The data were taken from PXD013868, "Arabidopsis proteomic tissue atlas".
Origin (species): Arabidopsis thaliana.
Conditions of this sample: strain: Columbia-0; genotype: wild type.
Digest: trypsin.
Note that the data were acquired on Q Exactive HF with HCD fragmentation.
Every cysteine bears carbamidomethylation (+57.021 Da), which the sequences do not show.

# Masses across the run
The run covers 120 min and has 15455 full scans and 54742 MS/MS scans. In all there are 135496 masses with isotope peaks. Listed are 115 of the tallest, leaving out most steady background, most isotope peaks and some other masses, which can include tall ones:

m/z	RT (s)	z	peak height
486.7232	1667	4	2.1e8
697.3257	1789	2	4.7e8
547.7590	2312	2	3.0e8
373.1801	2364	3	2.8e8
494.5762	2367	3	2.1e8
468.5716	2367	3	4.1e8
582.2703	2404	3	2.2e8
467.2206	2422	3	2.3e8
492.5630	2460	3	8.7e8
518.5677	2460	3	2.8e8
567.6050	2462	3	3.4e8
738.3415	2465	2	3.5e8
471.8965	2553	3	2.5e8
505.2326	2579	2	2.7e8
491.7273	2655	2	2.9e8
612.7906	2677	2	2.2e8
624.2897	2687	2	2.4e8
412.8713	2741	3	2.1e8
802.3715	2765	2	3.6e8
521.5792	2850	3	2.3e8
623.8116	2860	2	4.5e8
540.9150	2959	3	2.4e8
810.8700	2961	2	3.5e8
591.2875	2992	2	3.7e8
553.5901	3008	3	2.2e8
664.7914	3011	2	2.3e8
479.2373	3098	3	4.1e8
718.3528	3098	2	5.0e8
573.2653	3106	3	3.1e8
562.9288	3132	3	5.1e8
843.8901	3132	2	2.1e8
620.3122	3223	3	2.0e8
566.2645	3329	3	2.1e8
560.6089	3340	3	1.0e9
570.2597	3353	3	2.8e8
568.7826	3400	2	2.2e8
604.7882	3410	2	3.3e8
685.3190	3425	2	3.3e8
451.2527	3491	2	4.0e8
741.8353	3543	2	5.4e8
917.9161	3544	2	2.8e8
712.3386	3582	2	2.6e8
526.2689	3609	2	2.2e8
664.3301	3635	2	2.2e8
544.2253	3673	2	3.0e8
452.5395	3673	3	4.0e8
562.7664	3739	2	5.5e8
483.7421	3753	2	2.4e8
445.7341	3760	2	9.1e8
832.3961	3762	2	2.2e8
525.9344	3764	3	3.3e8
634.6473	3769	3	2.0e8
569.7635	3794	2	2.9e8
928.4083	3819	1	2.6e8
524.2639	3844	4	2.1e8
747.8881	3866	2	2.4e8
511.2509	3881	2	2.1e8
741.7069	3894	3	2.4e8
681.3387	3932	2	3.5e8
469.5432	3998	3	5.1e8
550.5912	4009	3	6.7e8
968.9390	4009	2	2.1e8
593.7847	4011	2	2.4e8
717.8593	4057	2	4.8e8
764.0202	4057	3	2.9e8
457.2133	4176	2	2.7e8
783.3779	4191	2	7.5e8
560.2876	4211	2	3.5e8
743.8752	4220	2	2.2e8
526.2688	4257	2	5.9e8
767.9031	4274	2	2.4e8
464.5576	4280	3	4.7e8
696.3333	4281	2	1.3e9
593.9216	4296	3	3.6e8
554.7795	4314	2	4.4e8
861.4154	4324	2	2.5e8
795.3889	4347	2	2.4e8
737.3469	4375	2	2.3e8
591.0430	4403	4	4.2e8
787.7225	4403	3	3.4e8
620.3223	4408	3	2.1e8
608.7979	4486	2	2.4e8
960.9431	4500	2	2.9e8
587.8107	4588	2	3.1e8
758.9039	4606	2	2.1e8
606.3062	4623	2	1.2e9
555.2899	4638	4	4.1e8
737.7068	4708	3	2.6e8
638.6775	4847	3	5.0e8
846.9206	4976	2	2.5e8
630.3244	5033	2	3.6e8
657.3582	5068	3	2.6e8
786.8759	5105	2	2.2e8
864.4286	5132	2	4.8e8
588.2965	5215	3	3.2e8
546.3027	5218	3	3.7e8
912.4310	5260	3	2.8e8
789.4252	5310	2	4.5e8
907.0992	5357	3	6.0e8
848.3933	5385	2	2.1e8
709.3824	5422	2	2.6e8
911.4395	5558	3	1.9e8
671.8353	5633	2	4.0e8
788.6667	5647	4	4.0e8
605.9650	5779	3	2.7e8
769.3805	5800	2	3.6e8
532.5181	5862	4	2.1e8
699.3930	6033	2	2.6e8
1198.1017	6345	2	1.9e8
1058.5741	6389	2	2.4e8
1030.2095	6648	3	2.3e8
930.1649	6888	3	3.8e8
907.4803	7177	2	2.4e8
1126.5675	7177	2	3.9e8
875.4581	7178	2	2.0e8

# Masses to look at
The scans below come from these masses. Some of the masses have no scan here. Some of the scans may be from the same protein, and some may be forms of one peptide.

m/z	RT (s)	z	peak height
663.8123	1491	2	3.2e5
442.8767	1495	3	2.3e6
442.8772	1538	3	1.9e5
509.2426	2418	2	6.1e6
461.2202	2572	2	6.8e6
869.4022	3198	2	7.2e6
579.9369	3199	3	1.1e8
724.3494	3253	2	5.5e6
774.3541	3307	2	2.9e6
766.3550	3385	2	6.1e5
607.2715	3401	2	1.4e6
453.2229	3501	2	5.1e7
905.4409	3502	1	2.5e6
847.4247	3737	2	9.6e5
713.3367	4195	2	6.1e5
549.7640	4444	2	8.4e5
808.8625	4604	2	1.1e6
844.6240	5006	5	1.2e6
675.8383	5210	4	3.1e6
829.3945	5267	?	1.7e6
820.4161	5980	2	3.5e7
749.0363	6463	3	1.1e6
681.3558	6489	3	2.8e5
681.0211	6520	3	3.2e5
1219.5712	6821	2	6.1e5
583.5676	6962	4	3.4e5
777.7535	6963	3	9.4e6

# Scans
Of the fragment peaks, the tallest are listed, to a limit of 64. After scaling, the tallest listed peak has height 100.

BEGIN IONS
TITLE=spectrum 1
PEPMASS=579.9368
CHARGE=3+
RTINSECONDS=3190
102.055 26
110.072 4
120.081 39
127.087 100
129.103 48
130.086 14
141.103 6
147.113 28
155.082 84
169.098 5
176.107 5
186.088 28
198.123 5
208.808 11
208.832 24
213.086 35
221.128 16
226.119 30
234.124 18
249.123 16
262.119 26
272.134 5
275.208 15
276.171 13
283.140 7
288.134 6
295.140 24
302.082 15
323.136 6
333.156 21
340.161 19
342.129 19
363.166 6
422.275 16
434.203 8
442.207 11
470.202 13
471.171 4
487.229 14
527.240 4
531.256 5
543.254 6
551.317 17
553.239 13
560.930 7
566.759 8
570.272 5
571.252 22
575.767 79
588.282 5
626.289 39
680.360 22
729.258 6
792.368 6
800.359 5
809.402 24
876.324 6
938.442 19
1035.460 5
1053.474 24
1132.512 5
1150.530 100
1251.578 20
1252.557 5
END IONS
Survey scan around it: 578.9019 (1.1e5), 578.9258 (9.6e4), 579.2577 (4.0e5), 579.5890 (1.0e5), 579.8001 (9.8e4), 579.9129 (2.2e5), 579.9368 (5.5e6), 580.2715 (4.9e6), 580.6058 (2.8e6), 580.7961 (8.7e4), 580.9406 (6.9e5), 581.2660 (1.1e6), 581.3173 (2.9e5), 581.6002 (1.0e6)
Labelled peaks:
ion	m/z
E immonium	102.06
F immonium	120.08
a2	127.09
y1-H2O	129.10
y1-NH3	130.09
internal PA-CO	141.10
y1	147.11
b2	155.08
internal PA	169.10
internal AN	186.09
a3	198.12
internal PD	213.09
internal FT-CO	221.13
b3	226.12
internal NF-CO	234.12
internal FT	249.12
internal NF	262.12
y2	275.21
internal FK	276.17
internal PAN	283.14
b4-NH3	323.14
internal ANF	333.16
b4	340.16
internal PDE	342.13
internal NFT	363.17
y3	422.28
internal ANFT	434.20
b5-NH3	470.20
internal PDEE	471.17
b5	487.23
y8++	527.24
internal PANFT	531.26
y4	551.32
y14+++	560.93
y9-H2O++	566.76
b6-H2O	570.27
b6-NH3	571.25
y9++	575.77
b6	588.28
y10++	626.29
y5	680.36
internal PDEEEE	729.26
y13++	792.37
b8	800.36
y6	809.40
y7	938.44
y8-H2O	1035.46
y8	1053.47
y9-H2O	1132.51
y9	1150.53
y10	1251.58
Best hit: GPANFTPDEEEEFKK
Certainty: 99%
Protein: DNA replication licensing factor MCM5 (MCM5, O80786)

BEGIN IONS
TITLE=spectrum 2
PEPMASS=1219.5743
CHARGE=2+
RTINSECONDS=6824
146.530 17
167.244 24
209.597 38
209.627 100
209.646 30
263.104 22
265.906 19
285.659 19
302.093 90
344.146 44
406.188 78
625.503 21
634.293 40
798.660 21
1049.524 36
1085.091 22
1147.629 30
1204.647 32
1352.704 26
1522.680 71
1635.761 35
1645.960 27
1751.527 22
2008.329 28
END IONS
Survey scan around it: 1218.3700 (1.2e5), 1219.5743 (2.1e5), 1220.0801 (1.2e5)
Labelled peaks:
ion	m/z
b3	344.15
y3	406.19
y5	634.29
y12	1522.68
y13	1635.76
Best hit: DIDSTTGLLDNCICLIDIACR
Certainty: 90%
Protein: MAG2-interacting protein 2 (MIP2, Q9FIN7)

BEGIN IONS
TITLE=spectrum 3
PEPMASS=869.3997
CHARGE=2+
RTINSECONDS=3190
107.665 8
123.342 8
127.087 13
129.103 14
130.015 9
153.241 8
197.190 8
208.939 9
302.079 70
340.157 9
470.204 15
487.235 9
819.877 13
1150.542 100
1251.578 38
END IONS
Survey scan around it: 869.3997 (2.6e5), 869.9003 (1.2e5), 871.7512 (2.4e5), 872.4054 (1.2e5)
Same neutral mass as scan 1, in a different charge state and at about the same time. The peaks in common include scan 1's b4, b5, y9 and y10.
Labelled peaks:
ion	m/z
a2	127.09
y1-H2O	129.10
b4	340.16
b5-NH3	470.20
b5	487.24
y9	1150.54
y10	1251.58
Best hit: GPANFTPDEEEEFKK
Certainty: 60%
Could also be: something else [40%]
Protein: DNA replication licensing factor MCM5 (MCM5, O80786), if the peptide is right

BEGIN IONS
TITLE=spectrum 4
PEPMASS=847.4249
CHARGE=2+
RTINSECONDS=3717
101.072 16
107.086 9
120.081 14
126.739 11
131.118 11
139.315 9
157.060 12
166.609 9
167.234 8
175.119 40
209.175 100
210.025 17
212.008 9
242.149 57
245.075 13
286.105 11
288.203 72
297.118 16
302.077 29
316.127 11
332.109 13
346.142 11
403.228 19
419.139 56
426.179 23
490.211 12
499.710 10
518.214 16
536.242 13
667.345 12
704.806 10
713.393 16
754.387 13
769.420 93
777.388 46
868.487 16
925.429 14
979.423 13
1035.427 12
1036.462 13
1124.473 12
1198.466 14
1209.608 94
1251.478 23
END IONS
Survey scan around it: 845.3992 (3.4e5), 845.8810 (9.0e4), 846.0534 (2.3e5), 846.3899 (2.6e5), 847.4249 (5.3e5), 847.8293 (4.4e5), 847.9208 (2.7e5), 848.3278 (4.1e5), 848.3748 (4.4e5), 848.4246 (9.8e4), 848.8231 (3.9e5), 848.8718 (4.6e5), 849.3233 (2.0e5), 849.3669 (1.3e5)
Labelled peaks:
ion	m/z
Q immonium	101.07
y1	175.12
b2	242.15
y7	769.42
y8	868.49
b8	925.43
y11	1209.61
Best hit: LQENPEDVPTGELPR
Certainty: 70%
Could also be: something else [30%]
Protein: DNA replication licensing factor MCM5 (MCM5, O80786), if the peptide is right

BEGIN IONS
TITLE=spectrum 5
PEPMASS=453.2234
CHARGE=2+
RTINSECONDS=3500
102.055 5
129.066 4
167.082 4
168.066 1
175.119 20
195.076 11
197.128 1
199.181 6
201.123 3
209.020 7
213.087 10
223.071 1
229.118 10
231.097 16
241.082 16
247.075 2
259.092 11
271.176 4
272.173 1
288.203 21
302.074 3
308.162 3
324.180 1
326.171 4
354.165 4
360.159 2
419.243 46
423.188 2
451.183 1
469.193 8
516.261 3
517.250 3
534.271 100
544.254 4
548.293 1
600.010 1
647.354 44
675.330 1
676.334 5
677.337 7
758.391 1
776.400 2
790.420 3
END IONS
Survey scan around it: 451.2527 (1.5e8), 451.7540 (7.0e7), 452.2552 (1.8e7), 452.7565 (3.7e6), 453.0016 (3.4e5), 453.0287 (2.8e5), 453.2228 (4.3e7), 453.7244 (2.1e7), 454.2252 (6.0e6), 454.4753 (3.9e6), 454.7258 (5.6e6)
Labelled peaks:
ion	m/z
a1	102.06
y1	175.12
internal ID-CO	201.12
internal ID	229.12
a2	231.10
b2-H2O	241.08
internal DM	247.08
b2	259.09
y2-NH3	271.18
y2	288.20
y5++	324.18
b3-H2O	354.17
internal IDM	360.16
y3	419.24
b4-H2O	469.19
y4-H2O	516.26
y4	534.27
y5	647.35
y6-H2O	758.39
y6	776.40
Best hit: EEIDMLR
Certainty: 99%
Protein: Uncharacterized protein (AXX17_At5g05610, A0A178UFW7)

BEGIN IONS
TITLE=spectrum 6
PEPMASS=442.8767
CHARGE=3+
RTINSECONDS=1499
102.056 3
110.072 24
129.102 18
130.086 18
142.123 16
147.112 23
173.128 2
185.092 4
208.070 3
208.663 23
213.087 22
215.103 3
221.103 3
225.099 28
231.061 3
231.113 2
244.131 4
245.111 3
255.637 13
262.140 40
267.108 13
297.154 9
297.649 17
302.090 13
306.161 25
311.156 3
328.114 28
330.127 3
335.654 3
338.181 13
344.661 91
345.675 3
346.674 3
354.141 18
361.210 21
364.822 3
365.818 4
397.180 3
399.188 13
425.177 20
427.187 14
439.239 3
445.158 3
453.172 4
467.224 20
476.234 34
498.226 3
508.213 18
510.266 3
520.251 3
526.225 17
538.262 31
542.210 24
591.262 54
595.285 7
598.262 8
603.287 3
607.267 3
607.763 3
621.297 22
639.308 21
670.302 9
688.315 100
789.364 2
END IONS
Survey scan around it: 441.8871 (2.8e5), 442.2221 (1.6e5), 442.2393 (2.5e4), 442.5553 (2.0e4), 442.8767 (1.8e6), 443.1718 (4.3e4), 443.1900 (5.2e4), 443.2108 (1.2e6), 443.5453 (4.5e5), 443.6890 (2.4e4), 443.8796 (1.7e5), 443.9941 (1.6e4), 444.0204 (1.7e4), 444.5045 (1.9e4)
Labelled peaks:
ion	m/z
E immonium	102.06
H immonium	110.07
y1-H2O	129.10
y1-NH3	130.09
y1	147.11
a2	173.13
internal PD-CO	185.09
internal PD	213.09
internal DV	215.10
internal SH	225.10
internal DD	231.06
y2-H2O	244.13
y2-NH3	245.11
y2	262.14
internal HE	267.11
b6-H2O++	311.16
internal PDD	328.11
internal DDV	330.13
y6-H2O++	335.65
b3	338.18
y6++	344.66
internal SHE	354.14
y3	361.21
internal EATP	399.19
internal SHEA	425.18
internal DDVD	445.16
b4	467.22
y4	476.23
a5	510.27
b5-H2O	520.25
b5	538.26
internal PDDVD	542.21
y5	591.26
y11-H2O++	598.26
y11++	607.27
y11++ M+1	607.76
b6-H2O	621.30
b6	639.31
y6-H2O	670.30
y6	688.32
y7	789.36
Best hit: LSHEATPDDVDK
Certainty: 99%
Protein: DNA replication licensing factor MCM5 (MCM5, O80786)

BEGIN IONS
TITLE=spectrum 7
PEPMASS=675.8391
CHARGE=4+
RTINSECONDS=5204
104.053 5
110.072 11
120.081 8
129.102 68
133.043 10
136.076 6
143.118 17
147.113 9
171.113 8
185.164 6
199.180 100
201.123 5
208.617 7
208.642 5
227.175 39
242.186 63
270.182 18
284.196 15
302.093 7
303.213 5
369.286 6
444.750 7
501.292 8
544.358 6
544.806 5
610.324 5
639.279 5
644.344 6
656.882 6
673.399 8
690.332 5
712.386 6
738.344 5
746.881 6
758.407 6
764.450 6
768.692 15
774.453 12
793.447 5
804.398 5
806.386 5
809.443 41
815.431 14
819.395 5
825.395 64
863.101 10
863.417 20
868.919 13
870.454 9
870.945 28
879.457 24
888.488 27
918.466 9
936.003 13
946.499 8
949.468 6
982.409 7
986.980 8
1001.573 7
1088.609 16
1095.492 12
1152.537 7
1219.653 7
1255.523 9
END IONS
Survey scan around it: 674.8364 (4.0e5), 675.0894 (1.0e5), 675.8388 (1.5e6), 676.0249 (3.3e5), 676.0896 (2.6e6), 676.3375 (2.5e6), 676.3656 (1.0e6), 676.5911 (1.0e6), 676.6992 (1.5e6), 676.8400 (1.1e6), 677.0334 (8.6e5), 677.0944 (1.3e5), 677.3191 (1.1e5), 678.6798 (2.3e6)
Labelled peaks:
ion	m/z
M immonium	104.05
H immonium	110.07
y1-H2O	129.10
C(cam) immonium	133.04
internal LG-CO	143.12
y1	147.11
internal LG	171.11
a2	199.18
internal IS	201.12
b2	227.18
b3	284.20
y2	303.21
y7++	444.75
y8++	501.29
y4	544.36
y9++	544.81
y10++	610.32
y5	673.40
y11++	690.33
y12++	746.88
y19+++	768.69
y6	774.45
y13++	804.40
y20+++	806.39
y21+++	825.40
y22+++	863.10
y14++	868.92
y7	888.49
y15++	918.47
b9-H2O	946.50
y16++	986.98
y8	1001.57
y9	1088.61
y19++	1152.54
y10	1219.65
Best hit: LLGISDEHVEDLCMSLNTEQLRK
Certainty: 99%
Protein: Uncharacterized protein (AXX17_At5g05610, A0A178UFW7)

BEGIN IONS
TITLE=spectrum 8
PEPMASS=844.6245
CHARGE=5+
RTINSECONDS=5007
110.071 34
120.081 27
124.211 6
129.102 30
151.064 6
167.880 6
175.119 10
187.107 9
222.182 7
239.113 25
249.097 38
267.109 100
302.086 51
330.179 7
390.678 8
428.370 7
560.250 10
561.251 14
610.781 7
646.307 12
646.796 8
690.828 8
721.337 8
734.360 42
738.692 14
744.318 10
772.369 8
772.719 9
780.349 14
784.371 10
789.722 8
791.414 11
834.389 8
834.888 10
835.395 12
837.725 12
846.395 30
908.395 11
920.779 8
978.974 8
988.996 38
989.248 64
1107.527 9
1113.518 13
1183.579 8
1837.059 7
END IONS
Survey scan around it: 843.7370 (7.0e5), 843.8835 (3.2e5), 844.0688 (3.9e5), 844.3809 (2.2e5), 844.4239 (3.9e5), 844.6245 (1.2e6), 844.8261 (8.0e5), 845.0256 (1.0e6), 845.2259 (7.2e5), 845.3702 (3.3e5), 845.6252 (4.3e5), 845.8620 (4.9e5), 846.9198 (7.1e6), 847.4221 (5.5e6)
Labelled peaks:
ion	m/z
H immonium	110.07
y1	175.12
a2	239.11
b2-H2O	249.10
b2	267.11
y6++	390.68
y13++	734.36
y6	780.35
y24+++	920.78
y9	1113.52
y21++	1183.58
Best hit: HEPPVMIDDVVILHQEPDVVTVCKPASVPVHPCGQYR isolated at M+1
Certainty: 55%
Could also be: something else [45%]
Protein: RNA pseudouridine synthase 7 (At5g51140, Q9LU60), if the peptide is right

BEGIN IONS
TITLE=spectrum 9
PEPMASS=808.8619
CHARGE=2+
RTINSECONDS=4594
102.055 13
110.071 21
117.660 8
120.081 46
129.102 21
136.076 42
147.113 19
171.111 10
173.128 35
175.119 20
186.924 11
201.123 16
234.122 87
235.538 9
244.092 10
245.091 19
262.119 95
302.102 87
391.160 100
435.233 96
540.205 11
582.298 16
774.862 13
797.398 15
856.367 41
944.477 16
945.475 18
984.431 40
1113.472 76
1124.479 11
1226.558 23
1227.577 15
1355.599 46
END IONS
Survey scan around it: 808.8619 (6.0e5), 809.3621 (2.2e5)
Labelled peaks:
ion	m/z
E immonium	102.06
F immonium	120.08
Y immonium	136.08
y1	175.12
a2	234.12
b2-NH3	245.09
b2	262.12
b3	391.16
y3	435.23
y4	582.30
y6	856.37
y7	984.43
y8	1113.47
y9	1226.56
y10	1355.60
Best hit: NFEIEQNCFPYR
Certainty: 99%
Protein: DNA replication licensing factor MCM5 (MCM5, O80786)

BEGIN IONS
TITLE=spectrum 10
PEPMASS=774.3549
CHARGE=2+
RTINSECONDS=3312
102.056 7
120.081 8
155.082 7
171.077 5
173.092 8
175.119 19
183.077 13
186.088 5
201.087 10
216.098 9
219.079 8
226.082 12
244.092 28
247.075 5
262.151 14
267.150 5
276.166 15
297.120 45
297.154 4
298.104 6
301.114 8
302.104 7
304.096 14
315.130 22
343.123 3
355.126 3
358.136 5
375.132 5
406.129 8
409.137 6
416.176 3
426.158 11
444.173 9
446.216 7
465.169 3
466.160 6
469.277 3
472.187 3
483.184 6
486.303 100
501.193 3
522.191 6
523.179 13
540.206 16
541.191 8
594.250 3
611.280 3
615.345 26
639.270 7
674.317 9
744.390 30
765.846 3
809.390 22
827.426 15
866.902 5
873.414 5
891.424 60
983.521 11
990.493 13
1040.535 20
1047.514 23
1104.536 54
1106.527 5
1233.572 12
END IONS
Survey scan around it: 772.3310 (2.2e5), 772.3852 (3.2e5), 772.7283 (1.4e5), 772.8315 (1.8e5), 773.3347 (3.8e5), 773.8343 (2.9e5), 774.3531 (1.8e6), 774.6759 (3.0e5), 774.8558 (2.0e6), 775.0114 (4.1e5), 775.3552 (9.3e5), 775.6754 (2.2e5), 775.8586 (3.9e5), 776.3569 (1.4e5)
Labelled peaks:
ion	m/z
a1	102.06
a2	173.09
y1	175.12
b2-H2O	183.08
internal AN	186.09
b2	201.09
internal NE-CO	216.10
internal NE-H2O	226.08
internal NE	244.09
y2	276.17
b3-H2O	297.12
b3-NH3	298.10
internal NEG	301.11
b3	315.13
internal NEGG	358.14
internal M[+15.9949]EE	406.13
a4	416.18
b4-H2O	426.16
b4	444.17
y7++	446.22
y4-NH3	469.28
b5-H2O	483.18
y4	486.30
b5	501.19
b6-H2O	540.21
b6-NH3	541.19
y5	615.35
b7-H2O	639.27
y12++	674.32
y6	744.39
precursor-NH3++	765.85
y7-CH4SO	827.43
y7-H2O	873.41
y7	891.42
y9-CH4SO	983.52
y8	990.49
y10-CH4SO	1040.54
y9	1047.51
y10	1104.54
y11	1233.57
Best hit: EANEGGVM[+15.9949]EEPLTR
Certainty: 99%
Protein: DNA replication licensing factor MCM5 (MCM5, O80786)

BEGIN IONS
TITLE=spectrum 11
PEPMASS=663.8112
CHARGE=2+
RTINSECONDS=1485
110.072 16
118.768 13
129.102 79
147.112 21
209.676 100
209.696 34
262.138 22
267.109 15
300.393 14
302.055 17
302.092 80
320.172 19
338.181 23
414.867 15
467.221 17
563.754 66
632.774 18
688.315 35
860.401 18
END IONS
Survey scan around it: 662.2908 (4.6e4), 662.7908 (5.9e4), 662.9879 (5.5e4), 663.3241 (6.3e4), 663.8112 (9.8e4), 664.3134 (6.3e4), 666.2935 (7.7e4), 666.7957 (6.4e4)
Same neutral mass as scan 6, at another charge and at about the same time. Recurring here: that scan's b3, b4, y1, y2 and y6.
Labelled peaks:
ion	m/z
H immonium	110.07
y1-H2O	129.10
y1	147.11
y2	262.14
b3-H2O	320.17
b3	338.18
b4	467.22
y10++	563.75
y6	688.32
y8	860.40
Best hit: LSHEATPDDVDK
Certainty: 99%
Protein: DNA replication licensing factor MCM5 (MCM5, O80786)

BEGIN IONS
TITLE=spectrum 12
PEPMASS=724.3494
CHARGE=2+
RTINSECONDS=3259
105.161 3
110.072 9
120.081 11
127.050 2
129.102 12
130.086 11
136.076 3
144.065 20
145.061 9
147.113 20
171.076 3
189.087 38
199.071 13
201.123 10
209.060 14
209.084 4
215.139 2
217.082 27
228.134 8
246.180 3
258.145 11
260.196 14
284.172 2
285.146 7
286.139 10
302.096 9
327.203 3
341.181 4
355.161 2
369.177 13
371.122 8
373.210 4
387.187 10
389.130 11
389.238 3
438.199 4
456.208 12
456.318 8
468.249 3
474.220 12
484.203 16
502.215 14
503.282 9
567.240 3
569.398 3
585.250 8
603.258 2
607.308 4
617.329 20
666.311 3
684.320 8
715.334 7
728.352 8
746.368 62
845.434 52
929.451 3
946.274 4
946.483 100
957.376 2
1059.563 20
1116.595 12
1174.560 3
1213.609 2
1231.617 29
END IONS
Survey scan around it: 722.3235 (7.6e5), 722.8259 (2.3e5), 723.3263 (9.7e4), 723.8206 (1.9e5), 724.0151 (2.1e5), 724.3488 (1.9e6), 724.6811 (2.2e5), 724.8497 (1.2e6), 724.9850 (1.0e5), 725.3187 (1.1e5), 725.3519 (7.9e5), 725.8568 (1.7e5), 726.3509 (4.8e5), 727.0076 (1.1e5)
Labelled peaks:
ion	m/z
y1-H2O	129.10
y1-NH3	130.09
y1	147.11
a2	189.09
b2-H2O	199.07
internal TV	201.12
internal LT	215.14
b2	217.08
y2	260.20
internal N[+0.9840]GL	286.14
b4-H2O	371.12
internal TN[+0.9840]GL	387.19
b4	389.13
y3	389.24
a5	474.22
b5-H2O	484.20
b5	502.22
y4	503.28
b6-H2O	585.25
b6	603.26
y11-H2O++	607.31
y5	617.33
b7-H2O	684.32
y6-H2O	728.35
y6	746.37
y7	845.43
y8-NH3	929.45
y8	946.48
y9	1059.56
y10	1116.60
y11-H2O	1213.61
y11	1231.62
Best hit: DTN[+0.9840]GLTVENNELK
Certainty: 99%
Protein: Probable transcription factor PosF21 (POSF21, Q04088)

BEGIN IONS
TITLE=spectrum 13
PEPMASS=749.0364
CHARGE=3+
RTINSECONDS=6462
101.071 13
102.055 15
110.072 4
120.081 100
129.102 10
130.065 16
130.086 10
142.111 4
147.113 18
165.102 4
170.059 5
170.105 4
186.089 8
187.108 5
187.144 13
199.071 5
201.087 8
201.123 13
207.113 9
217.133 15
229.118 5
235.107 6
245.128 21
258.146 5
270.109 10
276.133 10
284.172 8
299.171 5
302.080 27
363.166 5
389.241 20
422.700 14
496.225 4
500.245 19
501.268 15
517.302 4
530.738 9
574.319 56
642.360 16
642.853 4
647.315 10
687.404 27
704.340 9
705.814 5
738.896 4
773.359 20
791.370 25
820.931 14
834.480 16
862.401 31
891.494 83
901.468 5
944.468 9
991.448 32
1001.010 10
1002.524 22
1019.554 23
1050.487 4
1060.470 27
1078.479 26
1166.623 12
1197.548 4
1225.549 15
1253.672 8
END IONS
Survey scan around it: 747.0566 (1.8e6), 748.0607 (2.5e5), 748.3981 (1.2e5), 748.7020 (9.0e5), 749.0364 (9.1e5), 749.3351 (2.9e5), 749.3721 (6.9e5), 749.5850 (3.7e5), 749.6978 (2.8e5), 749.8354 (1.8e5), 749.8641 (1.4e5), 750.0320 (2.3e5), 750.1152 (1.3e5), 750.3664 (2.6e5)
Labelled peaks:
ion	m/z
Q immonium	101.07
E immonium	102.06
F immonium	120.08
y1-H2O	129.10
y1-NH3	130.09
y1	147.11
internal QG	186.09
internal AE	201.09
internal DL-CO	201.12
internal SF-CO	207.11
internal DL	229.12
internal SF	235.11
y2-H2O	258.15
internal FQ	276.13
internal LGQ	299.17
internal SFQ	363.17
y3	389.24
b8-H2O++	422.70
b9++	496.23
b4	500.25
y4	517.30
b10-H2O++	530.74
y5	574.32
b5	647.32
y6	687.40
b6	704.34
b13++	705.81
b7-H2O	773.36
b7	791.37
y7	834.48
b8	862.40
y8	891.49
b9	991.45
y9-NH3	1002.52
y9	1019.55
a10	1050.49
b10-H2O	1060.47
b10	1078.48
y10	1166.62
a11	1197.55
b11	1225.55
Best hit: RDLDFGSAESFQGFLGQLEK isolated at M+1
Certainty: 99%
Protein: MAG2-interacting protein 2 (MIP2, Q9FIN7)

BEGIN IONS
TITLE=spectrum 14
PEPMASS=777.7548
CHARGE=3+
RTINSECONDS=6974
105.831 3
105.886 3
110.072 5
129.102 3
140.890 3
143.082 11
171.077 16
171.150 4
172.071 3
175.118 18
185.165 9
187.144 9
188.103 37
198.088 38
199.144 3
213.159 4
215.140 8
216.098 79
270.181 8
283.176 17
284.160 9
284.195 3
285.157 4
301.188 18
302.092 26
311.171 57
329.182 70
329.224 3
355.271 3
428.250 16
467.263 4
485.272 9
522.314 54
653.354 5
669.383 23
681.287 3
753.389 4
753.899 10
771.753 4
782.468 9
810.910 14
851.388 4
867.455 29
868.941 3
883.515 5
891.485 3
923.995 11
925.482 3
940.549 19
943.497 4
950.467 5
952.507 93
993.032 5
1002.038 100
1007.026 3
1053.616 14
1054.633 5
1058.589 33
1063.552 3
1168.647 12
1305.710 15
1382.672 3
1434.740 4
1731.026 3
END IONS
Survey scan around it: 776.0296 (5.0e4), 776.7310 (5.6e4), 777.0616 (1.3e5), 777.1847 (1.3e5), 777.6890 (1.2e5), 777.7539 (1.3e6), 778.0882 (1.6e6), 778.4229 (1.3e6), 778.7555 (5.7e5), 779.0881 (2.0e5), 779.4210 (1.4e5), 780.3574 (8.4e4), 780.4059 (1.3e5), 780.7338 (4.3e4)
Labelled peaks:
ion	m/z
H immonium	110.07
y1	175.12
internal IV-CO	185.17
internal TI-CO	187.14
a2	188.10
b2-H2O	198.09
internal IV	213.16
internal TI	215.14
b2	216.10
internal IVG	270.18
internal GIL	284.20
a3	301.19
b3-H2O	311.17
b3	329.18
b4	428.25
b5-H2O	467.26
b5	485.27
y4	522.31
y11++	653.35
y5	669.38
precursor-H2O+++	771.75
y6	782.47
y14++	810.91
y15++	867.46
y7	883.52
y16++	924.00
y17-H2O++	943.50
y17++	952.51
y18-H2O++	993.03
y18++	1002.04
y9	1053.62
y19++	1058.59
y10	1168.65
y11	1305.71
y12	1434.74
Best hit: NTIVGILDAEHDLGTLFPIHR
Certainty: 99%
Protein: RNA pseudouridine synthase 7 (At5g51140, Q9LU60)

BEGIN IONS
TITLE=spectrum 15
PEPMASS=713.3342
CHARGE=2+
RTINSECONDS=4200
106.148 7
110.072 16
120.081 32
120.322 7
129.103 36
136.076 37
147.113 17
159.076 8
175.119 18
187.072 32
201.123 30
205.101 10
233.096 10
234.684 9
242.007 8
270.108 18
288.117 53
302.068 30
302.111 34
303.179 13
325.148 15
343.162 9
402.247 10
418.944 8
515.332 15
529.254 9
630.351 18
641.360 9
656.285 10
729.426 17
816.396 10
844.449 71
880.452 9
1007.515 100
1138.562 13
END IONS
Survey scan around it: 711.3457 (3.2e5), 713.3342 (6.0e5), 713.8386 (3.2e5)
Labelled peaks:
ion	m/z
Y immonium	136.08
a2	159.08
y1	175.12
b2	187.07
internal TM-CO	205.10
internal TM	233.10
b3-H2O	270.11
b3	288.12
y2	303.18
y3	402.25
y4	515.33
y5	630.35
y6	729.43
y7	844.45
y8	1007.52
y9	1138.56
Best hit: GETMYDVDLVQR
Certainty: 99%
Protein: Root phototropism protein 3 (RPT3, Q9FMF5)

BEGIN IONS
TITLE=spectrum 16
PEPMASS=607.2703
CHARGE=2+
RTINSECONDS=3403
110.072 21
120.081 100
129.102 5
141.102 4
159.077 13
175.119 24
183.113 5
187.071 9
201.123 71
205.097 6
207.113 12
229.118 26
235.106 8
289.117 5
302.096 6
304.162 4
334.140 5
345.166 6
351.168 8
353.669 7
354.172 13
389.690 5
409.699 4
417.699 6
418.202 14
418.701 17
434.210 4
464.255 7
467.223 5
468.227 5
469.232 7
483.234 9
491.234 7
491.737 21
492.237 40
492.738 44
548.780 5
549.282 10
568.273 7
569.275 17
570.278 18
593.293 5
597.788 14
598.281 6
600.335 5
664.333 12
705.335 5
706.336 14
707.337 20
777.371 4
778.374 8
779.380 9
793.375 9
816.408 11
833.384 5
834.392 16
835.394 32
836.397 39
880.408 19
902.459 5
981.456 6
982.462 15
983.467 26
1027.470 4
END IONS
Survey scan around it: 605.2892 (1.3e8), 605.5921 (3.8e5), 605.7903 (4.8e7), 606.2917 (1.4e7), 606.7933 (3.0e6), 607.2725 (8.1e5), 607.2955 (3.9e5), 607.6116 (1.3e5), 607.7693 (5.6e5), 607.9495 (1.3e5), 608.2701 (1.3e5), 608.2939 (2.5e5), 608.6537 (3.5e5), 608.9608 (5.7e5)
Labelled peaks:
ion	m/z
F immonium	120.08
y1-H2O	129.10
a2	159.08
b2	187.07
b3	334.14
y3	351.17
y4	464.26
y5	593.29
y6-CH4SO	600.34
y6	664.33
y7	793.38
y8-CH4SO	816.41
y8	880.41
y9	1027.47
Best hit: DAFSEAELGM[+15.9949]K
Certainty: 90%
Protein: Protein ecdysoneless homolog (At5g65490, Q9LSM5)

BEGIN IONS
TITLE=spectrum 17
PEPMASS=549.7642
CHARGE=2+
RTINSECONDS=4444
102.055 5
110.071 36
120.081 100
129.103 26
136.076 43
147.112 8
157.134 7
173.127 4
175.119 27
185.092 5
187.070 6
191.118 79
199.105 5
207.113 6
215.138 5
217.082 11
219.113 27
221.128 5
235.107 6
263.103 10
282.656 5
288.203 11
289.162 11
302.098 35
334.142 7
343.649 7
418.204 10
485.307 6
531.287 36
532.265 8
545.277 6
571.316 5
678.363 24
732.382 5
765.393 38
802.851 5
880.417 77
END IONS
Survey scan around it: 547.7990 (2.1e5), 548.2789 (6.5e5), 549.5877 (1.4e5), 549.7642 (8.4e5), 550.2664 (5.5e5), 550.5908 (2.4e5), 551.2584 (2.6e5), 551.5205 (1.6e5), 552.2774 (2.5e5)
Labelled peaks:
ion	m/z
E immonium	102.06
F immonium	120.08
y1	175.12
a2	191.12
internal SF-CO	207.11
b2	219.11
internal SF	235.11
internal FD	263.10
y2	289.16
b3	334.14
y3	418.20
y4	531.29
y5	678.36
y6	765.39
y7	880.42
Best hit: AFDSFLENR
Certainty: 99%
Protein: Uncharacterized protein (AXX17_At5g05610, A0A178UFW7)

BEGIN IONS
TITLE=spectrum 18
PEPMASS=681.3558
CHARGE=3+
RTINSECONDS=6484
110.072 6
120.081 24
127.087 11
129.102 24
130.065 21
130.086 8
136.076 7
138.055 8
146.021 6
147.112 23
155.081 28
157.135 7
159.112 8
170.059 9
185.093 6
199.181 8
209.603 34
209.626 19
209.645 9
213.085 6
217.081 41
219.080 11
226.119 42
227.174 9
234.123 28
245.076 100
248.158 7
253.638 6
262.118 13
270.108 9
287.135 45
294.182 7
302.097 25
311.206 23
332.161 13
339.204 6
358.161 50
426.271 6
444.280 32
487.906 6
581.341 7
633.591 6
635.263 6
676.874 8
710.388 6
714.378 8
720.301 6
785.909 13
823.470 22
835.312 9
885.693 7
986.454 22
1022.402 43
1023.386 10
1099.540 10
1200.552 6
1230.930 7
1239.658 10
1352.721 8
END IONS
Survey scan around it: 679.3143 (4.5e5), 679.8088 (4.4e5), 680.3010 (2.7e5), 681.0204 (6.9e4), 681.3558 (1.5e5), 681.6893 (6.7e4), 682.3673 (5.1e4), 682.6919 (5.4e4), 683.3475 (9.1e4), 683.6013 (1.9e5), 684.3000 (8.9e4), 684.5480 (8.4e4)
Labelled peaks:
ion	m/z
H immonium	110.07
y1-H2O	129.10
y1-NH3	130.09
y1	147.11
a2	217.08
b2	245.08
y2	248.16
internal IAM[+15.9949]	332.16
b3	358.16
y4-H2O	426.27
y4	444.28
y5	581.34
y12++	676.87
y6	710.39
y14++	785.91
y7	823.47
y11	1239.66
y12	1352.72
Best hit: DELIAM[+15.9949]ITDSIIEHPVTK isolated at M+1
Certainty: 99%
Protein: MAG2-interacting protein 2 (MIP2, Q9FIN7)

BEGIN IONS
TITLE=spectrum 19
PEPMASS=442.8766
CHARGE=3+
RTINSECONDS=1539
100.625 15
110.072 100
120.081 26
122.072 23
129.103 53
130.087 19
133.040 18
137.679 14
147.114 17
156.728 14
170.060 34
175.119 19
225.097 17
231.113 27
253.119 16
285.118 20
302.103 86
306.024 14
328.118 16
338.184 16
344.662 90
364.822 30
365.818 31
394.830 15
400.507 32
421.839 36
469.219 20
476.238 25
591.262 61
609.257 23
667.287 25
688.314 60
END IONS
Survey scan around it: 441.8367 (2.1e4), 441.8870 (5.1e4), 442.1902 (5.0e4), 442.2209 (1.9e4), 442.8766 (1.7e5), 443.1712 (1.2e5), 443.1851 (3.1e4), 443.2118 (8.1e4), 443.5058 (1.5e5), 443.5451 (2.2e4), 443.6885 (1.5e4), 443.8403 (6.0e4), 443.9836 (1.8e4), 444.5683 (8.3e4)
Same neutral mass as scan 11, at another charge. Recurring here: that scan's b3, y1 and y6.
Labelled peaks:
ion	m/z
H immonium	110.07
y1-H2O	129.10
y1-NH3	130.09
y1	147.11
internal PDD	328.12
b3	338.18
y6++	344.66
y4	476.24
y5	591.26
y6	688.31
Best hit: LSHEATPDDVDK
Certainty: 90%
Protein: DNA replication licensing factor MCM5 (MCM5, O80786)

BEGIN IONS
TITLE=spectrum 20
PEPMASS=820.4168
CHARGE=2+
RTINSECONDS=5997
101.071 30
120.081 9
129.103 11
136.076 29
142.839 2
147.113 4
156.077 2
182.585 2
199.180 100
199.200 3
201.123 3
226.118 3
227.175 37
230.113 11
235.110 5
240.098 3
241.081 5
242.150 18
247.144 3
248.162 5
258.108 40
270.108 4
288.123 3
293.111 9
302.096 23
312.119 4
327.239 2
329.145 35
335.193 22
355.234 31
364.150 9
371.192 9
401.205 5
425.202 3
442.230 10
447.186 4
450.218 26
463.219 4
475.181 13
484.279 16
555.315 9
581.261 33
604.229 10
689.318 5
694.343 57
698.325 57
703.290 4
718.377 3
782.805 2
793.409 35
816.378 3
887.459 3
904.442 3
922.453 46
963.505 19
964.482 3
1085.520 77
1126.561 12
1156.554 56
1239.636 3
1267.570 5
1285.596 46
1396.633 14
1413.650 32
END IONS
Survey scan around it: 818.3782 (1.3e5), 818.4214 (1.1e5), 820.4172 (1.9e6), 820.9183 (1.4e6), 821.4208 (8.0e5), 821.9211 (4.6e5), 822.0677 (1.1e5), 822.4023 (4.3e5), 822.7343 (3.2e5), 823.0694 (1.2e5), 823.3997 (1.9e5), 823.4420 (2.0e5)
Labelled peaks:
ion	m/z
Q immonium	101.07
y1-H2O	129.10
Y immonium	136.08
y1	147.11
a2	199.18
b2	227.18
internal QE-CO	230.11
internal AY	235.11
internal QE-H2O	240.10
internal IQ	242.15
y2	248.16
internal QE	258.11
internal YE	293.11
a3	327.24
internal QEA	329.15
y3	335.19
b3	355.23
internal EAY	364.15
internal IQE	371.19
internal IQEA	442.23
y4	450.22
internal AYEV	463.22
b4	484.28
b5	555.32
y5	581.26
y6	694.34
y12-H2O++	698.33
b6	718.38
y7	793.41
y8-H2O	904.44
y8	922.45
y9	1085.52
y10	1156.55
y11-H2O	1267.57
y11	1285.60
y12-NH3	1396.63
y12	1413.65
Best hit: LIQEAYEVLMDSTK
Certainty: 99%
Protein: Uncharacterized protein (AXX17_At5g05610, A0A178UFW7)

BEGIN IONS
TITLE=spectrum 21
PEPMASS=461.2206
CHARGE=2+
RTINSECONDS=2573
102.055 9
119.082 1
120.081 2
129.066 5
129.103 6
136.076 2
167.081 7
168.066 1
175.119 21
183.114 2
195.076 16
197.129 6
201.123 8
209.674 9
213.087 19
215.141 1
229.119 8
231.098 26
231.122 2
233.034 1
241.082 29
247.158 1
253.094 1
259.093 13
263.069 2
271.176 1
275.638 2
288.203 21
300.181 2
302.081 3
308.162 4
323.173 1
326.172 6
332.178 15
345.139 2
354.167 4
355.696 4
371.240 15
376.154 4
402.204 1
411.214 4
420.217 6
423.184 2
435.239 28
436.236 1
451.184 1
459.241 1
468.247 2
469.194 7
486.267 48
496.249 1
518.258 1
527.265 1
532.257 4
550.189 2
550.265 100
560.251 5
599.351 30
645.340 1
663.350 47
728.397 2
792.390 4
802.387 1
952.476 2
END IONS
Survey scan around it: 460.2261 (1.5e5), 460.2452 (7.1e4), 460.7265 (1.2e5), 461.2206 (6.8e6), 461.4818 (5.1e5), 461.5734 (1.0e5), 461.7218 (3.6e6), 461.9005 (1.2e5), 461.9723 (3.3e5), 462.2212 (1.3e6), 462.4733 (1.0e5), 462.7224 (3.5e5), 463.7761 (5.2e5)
Compared with scan 5, this peptide measures about 15.99 Da heavier. Recurring here: scan 5's b2, y1 and y2. Shifted by that mass, divided by the ion's charge: scan 5's y3 to 435.24, y4 to 550.27, y5 to 663.35, y5++ to 332.18, y6 to 792.39.
Labelled peaks:
ion	m/z
a1	102.06
y1	175.12
internal ID-CO	201.12
internal ID	229.12
a2	231.10
b2-H2O	241.08
b2	259.09
internal DM[+15.9949]	263.07
y2-NH3	271.18
y4++	275.64
y2	288.20
y5-CH4SO++	300.18
y5-H2O++	323.17
y5++	332.18
b3-H2O	354.17
y3-CH4SO	371.24
internal IDM[+15.9949]	376.15
y3	435.24
b4-H2O	469.19
y4-CH4SO	486.27
y4-H2O	532.26
y4	550.27
y5-CH4SO	599.35
y5-H2O	645.34
y5	663.35
y6-CH4SO	728.40
y6	792.39
Best hit: EEIDM[+15.9949]LR
Certainty: 99%
Protein: Uncharacterized protein (AXX17_At5g05610, A0A178UFW7)

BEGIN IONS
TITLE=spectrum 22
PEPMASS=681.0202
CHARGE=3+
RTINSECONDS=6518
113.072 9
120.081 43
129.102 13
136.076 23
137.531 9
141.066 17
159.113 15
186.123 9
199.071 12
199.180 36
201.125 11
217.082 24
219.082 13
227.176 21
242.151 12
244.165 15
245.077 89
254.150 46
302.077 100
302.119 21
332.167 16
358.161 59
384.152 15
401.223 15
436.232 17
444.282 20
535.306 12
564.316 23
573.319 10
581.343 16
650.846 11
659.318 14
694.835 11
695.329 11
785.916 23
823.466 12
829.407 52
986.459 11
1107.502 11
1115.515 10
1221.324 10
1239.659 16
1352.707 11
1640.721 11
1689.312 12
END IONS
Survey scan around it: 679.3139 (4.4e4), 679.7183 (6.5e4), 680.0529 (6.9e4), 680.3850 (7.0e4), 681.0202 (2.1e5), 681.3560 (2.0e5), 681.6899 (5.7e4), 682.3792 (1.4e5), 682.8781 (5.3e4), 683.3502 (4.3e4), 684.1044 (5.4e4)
Labelled peaks:
ion	m/z
y1-H2O	129.10
a2	217.08
b2	245.08
internal IAM[+15.9949]	332.17
b3	358.16
y4	444.28
y5-NH3	564.32
y5	581.34
y14++	785.92
y7	823.47
y11	1239.66
Best hit: DELIAM[+15.9949]ITDSIIEHPVTK
Certainty: 90%
Protein: MAG2-interacting protein 2 (MIP2, Q9FIN7)

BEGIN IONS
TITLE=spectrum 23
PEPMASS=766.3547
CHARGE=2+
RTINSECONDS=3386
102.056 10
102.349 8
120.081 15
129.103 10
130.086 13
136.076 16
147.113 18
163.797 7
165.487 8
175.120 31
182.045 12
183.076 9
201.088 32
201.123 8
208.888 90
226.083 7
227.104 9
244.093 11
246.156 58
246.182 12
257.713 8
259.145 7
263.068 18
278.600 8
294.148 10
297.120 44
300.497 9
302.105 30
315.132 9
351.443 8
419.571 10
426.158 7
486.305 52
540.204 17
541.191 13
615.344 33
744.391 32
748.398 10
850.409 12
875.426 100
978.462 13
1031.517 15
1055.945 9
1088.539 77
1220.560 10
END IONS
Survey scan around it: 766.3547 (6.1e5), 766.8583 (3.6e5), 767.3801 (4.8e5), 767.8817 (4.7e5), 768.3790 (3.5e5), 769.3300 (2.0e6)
Compared with scan 10, this peptide measures about 16.00 Da lighter. Shared peaks include scan 10's b2, b3, y1, y4, y5 and y6. Shifted by that mass: that scan's y7 to 875.43, y9 to 1031.52, y10 to 1088.54.
Labelled peaks:
ion	m/z
a1	102.06
y1	175.12
b2-H2O	183.08
b2	201.09
internal NE-H2O	226.08
internal EP	227.10
internal NE	244.09
y2-NH3	259.15
b3-H2O	297.12
b3	315.13
b4-H2O	426.16
y4	486.31
b6-H2O	540.20
b6-NH3	541.19
y5	615.34
y6	744.39
y7	875.43
y9	1031.52
y10	1088.54
Best hit: EANEGGVMEEPLTR
Certainty: 99%
Protein: DNA replication licensing factor MCM5 (MCM5, O80786)

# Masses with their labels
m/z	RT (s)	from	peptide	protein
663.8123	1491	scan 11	LSHEATPDDVDK	MCM5
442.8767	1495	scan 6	LSHEATPDDVDK	MCM5
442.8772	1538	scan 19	LSHEATPDDVDK	MCM5
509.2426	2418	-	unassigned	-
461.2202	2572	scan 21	EEIDM[+15.9949]LR	Uncharacterized protein (A0A178UFW7)
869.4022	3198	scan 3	GPANFTPDEEEEFKK (uncertain)	MCM5, if the peptide is right
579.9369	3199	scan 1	GPANFTPDEEEEFKK	MCM5
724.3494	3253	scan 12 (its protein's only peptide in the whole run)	DTN[+0.9840]GLTVENNELK	POSF21 (rests on one peptide)
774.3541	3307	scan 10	EANEGGVM[+15.9949]EEPLTR	MCM5
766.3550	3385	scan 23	EANEGGVMEEPLTR	MCM5
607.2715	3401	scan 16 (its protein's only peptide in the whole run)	DAFSEAELGM[+15.9949]K	At5g65490 (rests on one peptide)
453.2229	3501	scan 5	EEIDMLR	Uncharacterized protein (A0A178UFW7)
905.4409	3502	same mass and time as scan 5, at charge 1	EEIDMLR	Uncharacterized protein (A0A178UFW7)
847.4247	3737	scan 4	LQENPEDVPTGELPR (uncertain)	MCM5, if the peptide is right
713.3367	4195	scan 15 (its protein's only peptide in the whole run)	GETMYDVDLVQR	RPT3 (rests on one peptide)
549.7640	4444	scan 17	AFDSFLENR	Uncharacterized protein (A0A178UFW7)
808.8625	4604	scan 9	NFEIEQNCFPYR	MCM5
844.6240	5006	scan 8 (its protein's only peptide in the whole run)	HEPPVMIDDVVILHQEPDVVTVCKPASVPVHPCGQYR isolated at M+1 (uncertain)	At5g51140, if the peptide is right (rests on one peptide)
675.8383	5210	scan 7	LLGISDEHVEDLCMSLNTEQLRK	Uncharacterized protein (A0A178UFW7)
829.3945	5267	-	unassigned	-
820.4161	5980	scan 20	LIQEAYEVLMDSTK	Uncharacterized protein (A0A178UFW7)
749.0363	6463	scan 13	RDLDFGSAESFQGFLGQLEK isolated at M+1	MIP2
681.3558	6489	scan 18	DELIAM[+15.9949]ITDSIIEHPVTK isolated at M+1	MIP2
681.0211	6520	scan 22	DELIAM[+15.9949]ITDSIIEHPVTK	MIP2
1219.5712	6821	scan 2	DIDSTTGLLDNCICLIDIACR	MIP2
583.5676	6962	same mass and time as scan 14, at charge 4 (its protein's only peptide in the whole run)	NTIVGILDAEHDLGTLFPIHR	At5g51140 (rests on one peptide)
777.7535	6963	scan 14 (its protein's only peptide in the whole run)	NTIVGILDAEHDLGTLFPIHR	At5g51140 (rests on one peptide)

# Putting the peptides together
- Scans 1, 6, 9, 10, 11, 19 and 23: 4 peptides of DNA replication licensing factor MCM5 (MCM5, O80786). These scans cover residues 41-52, 106-119, 304-318 and 623-634 of its 727 residues. Scans 3 and 4 may belong here too.
- Scans 2, 13, 18 and 22: 3 peptides of MAG2-interacting protein 2 (MIP2, Q9FIN7). These scans cover residues 697-717, 1326-1343 and 1695-1714 of its 2376 residues.
- Scans 5, 7, 17, 20 and 21: 4 peptides of Uncharacterized protein (AXX17_At5g05610, A0A178UFW7). These scans cover residues 161-174, 382-404, 480-486 and 533-541 of its 663 residues.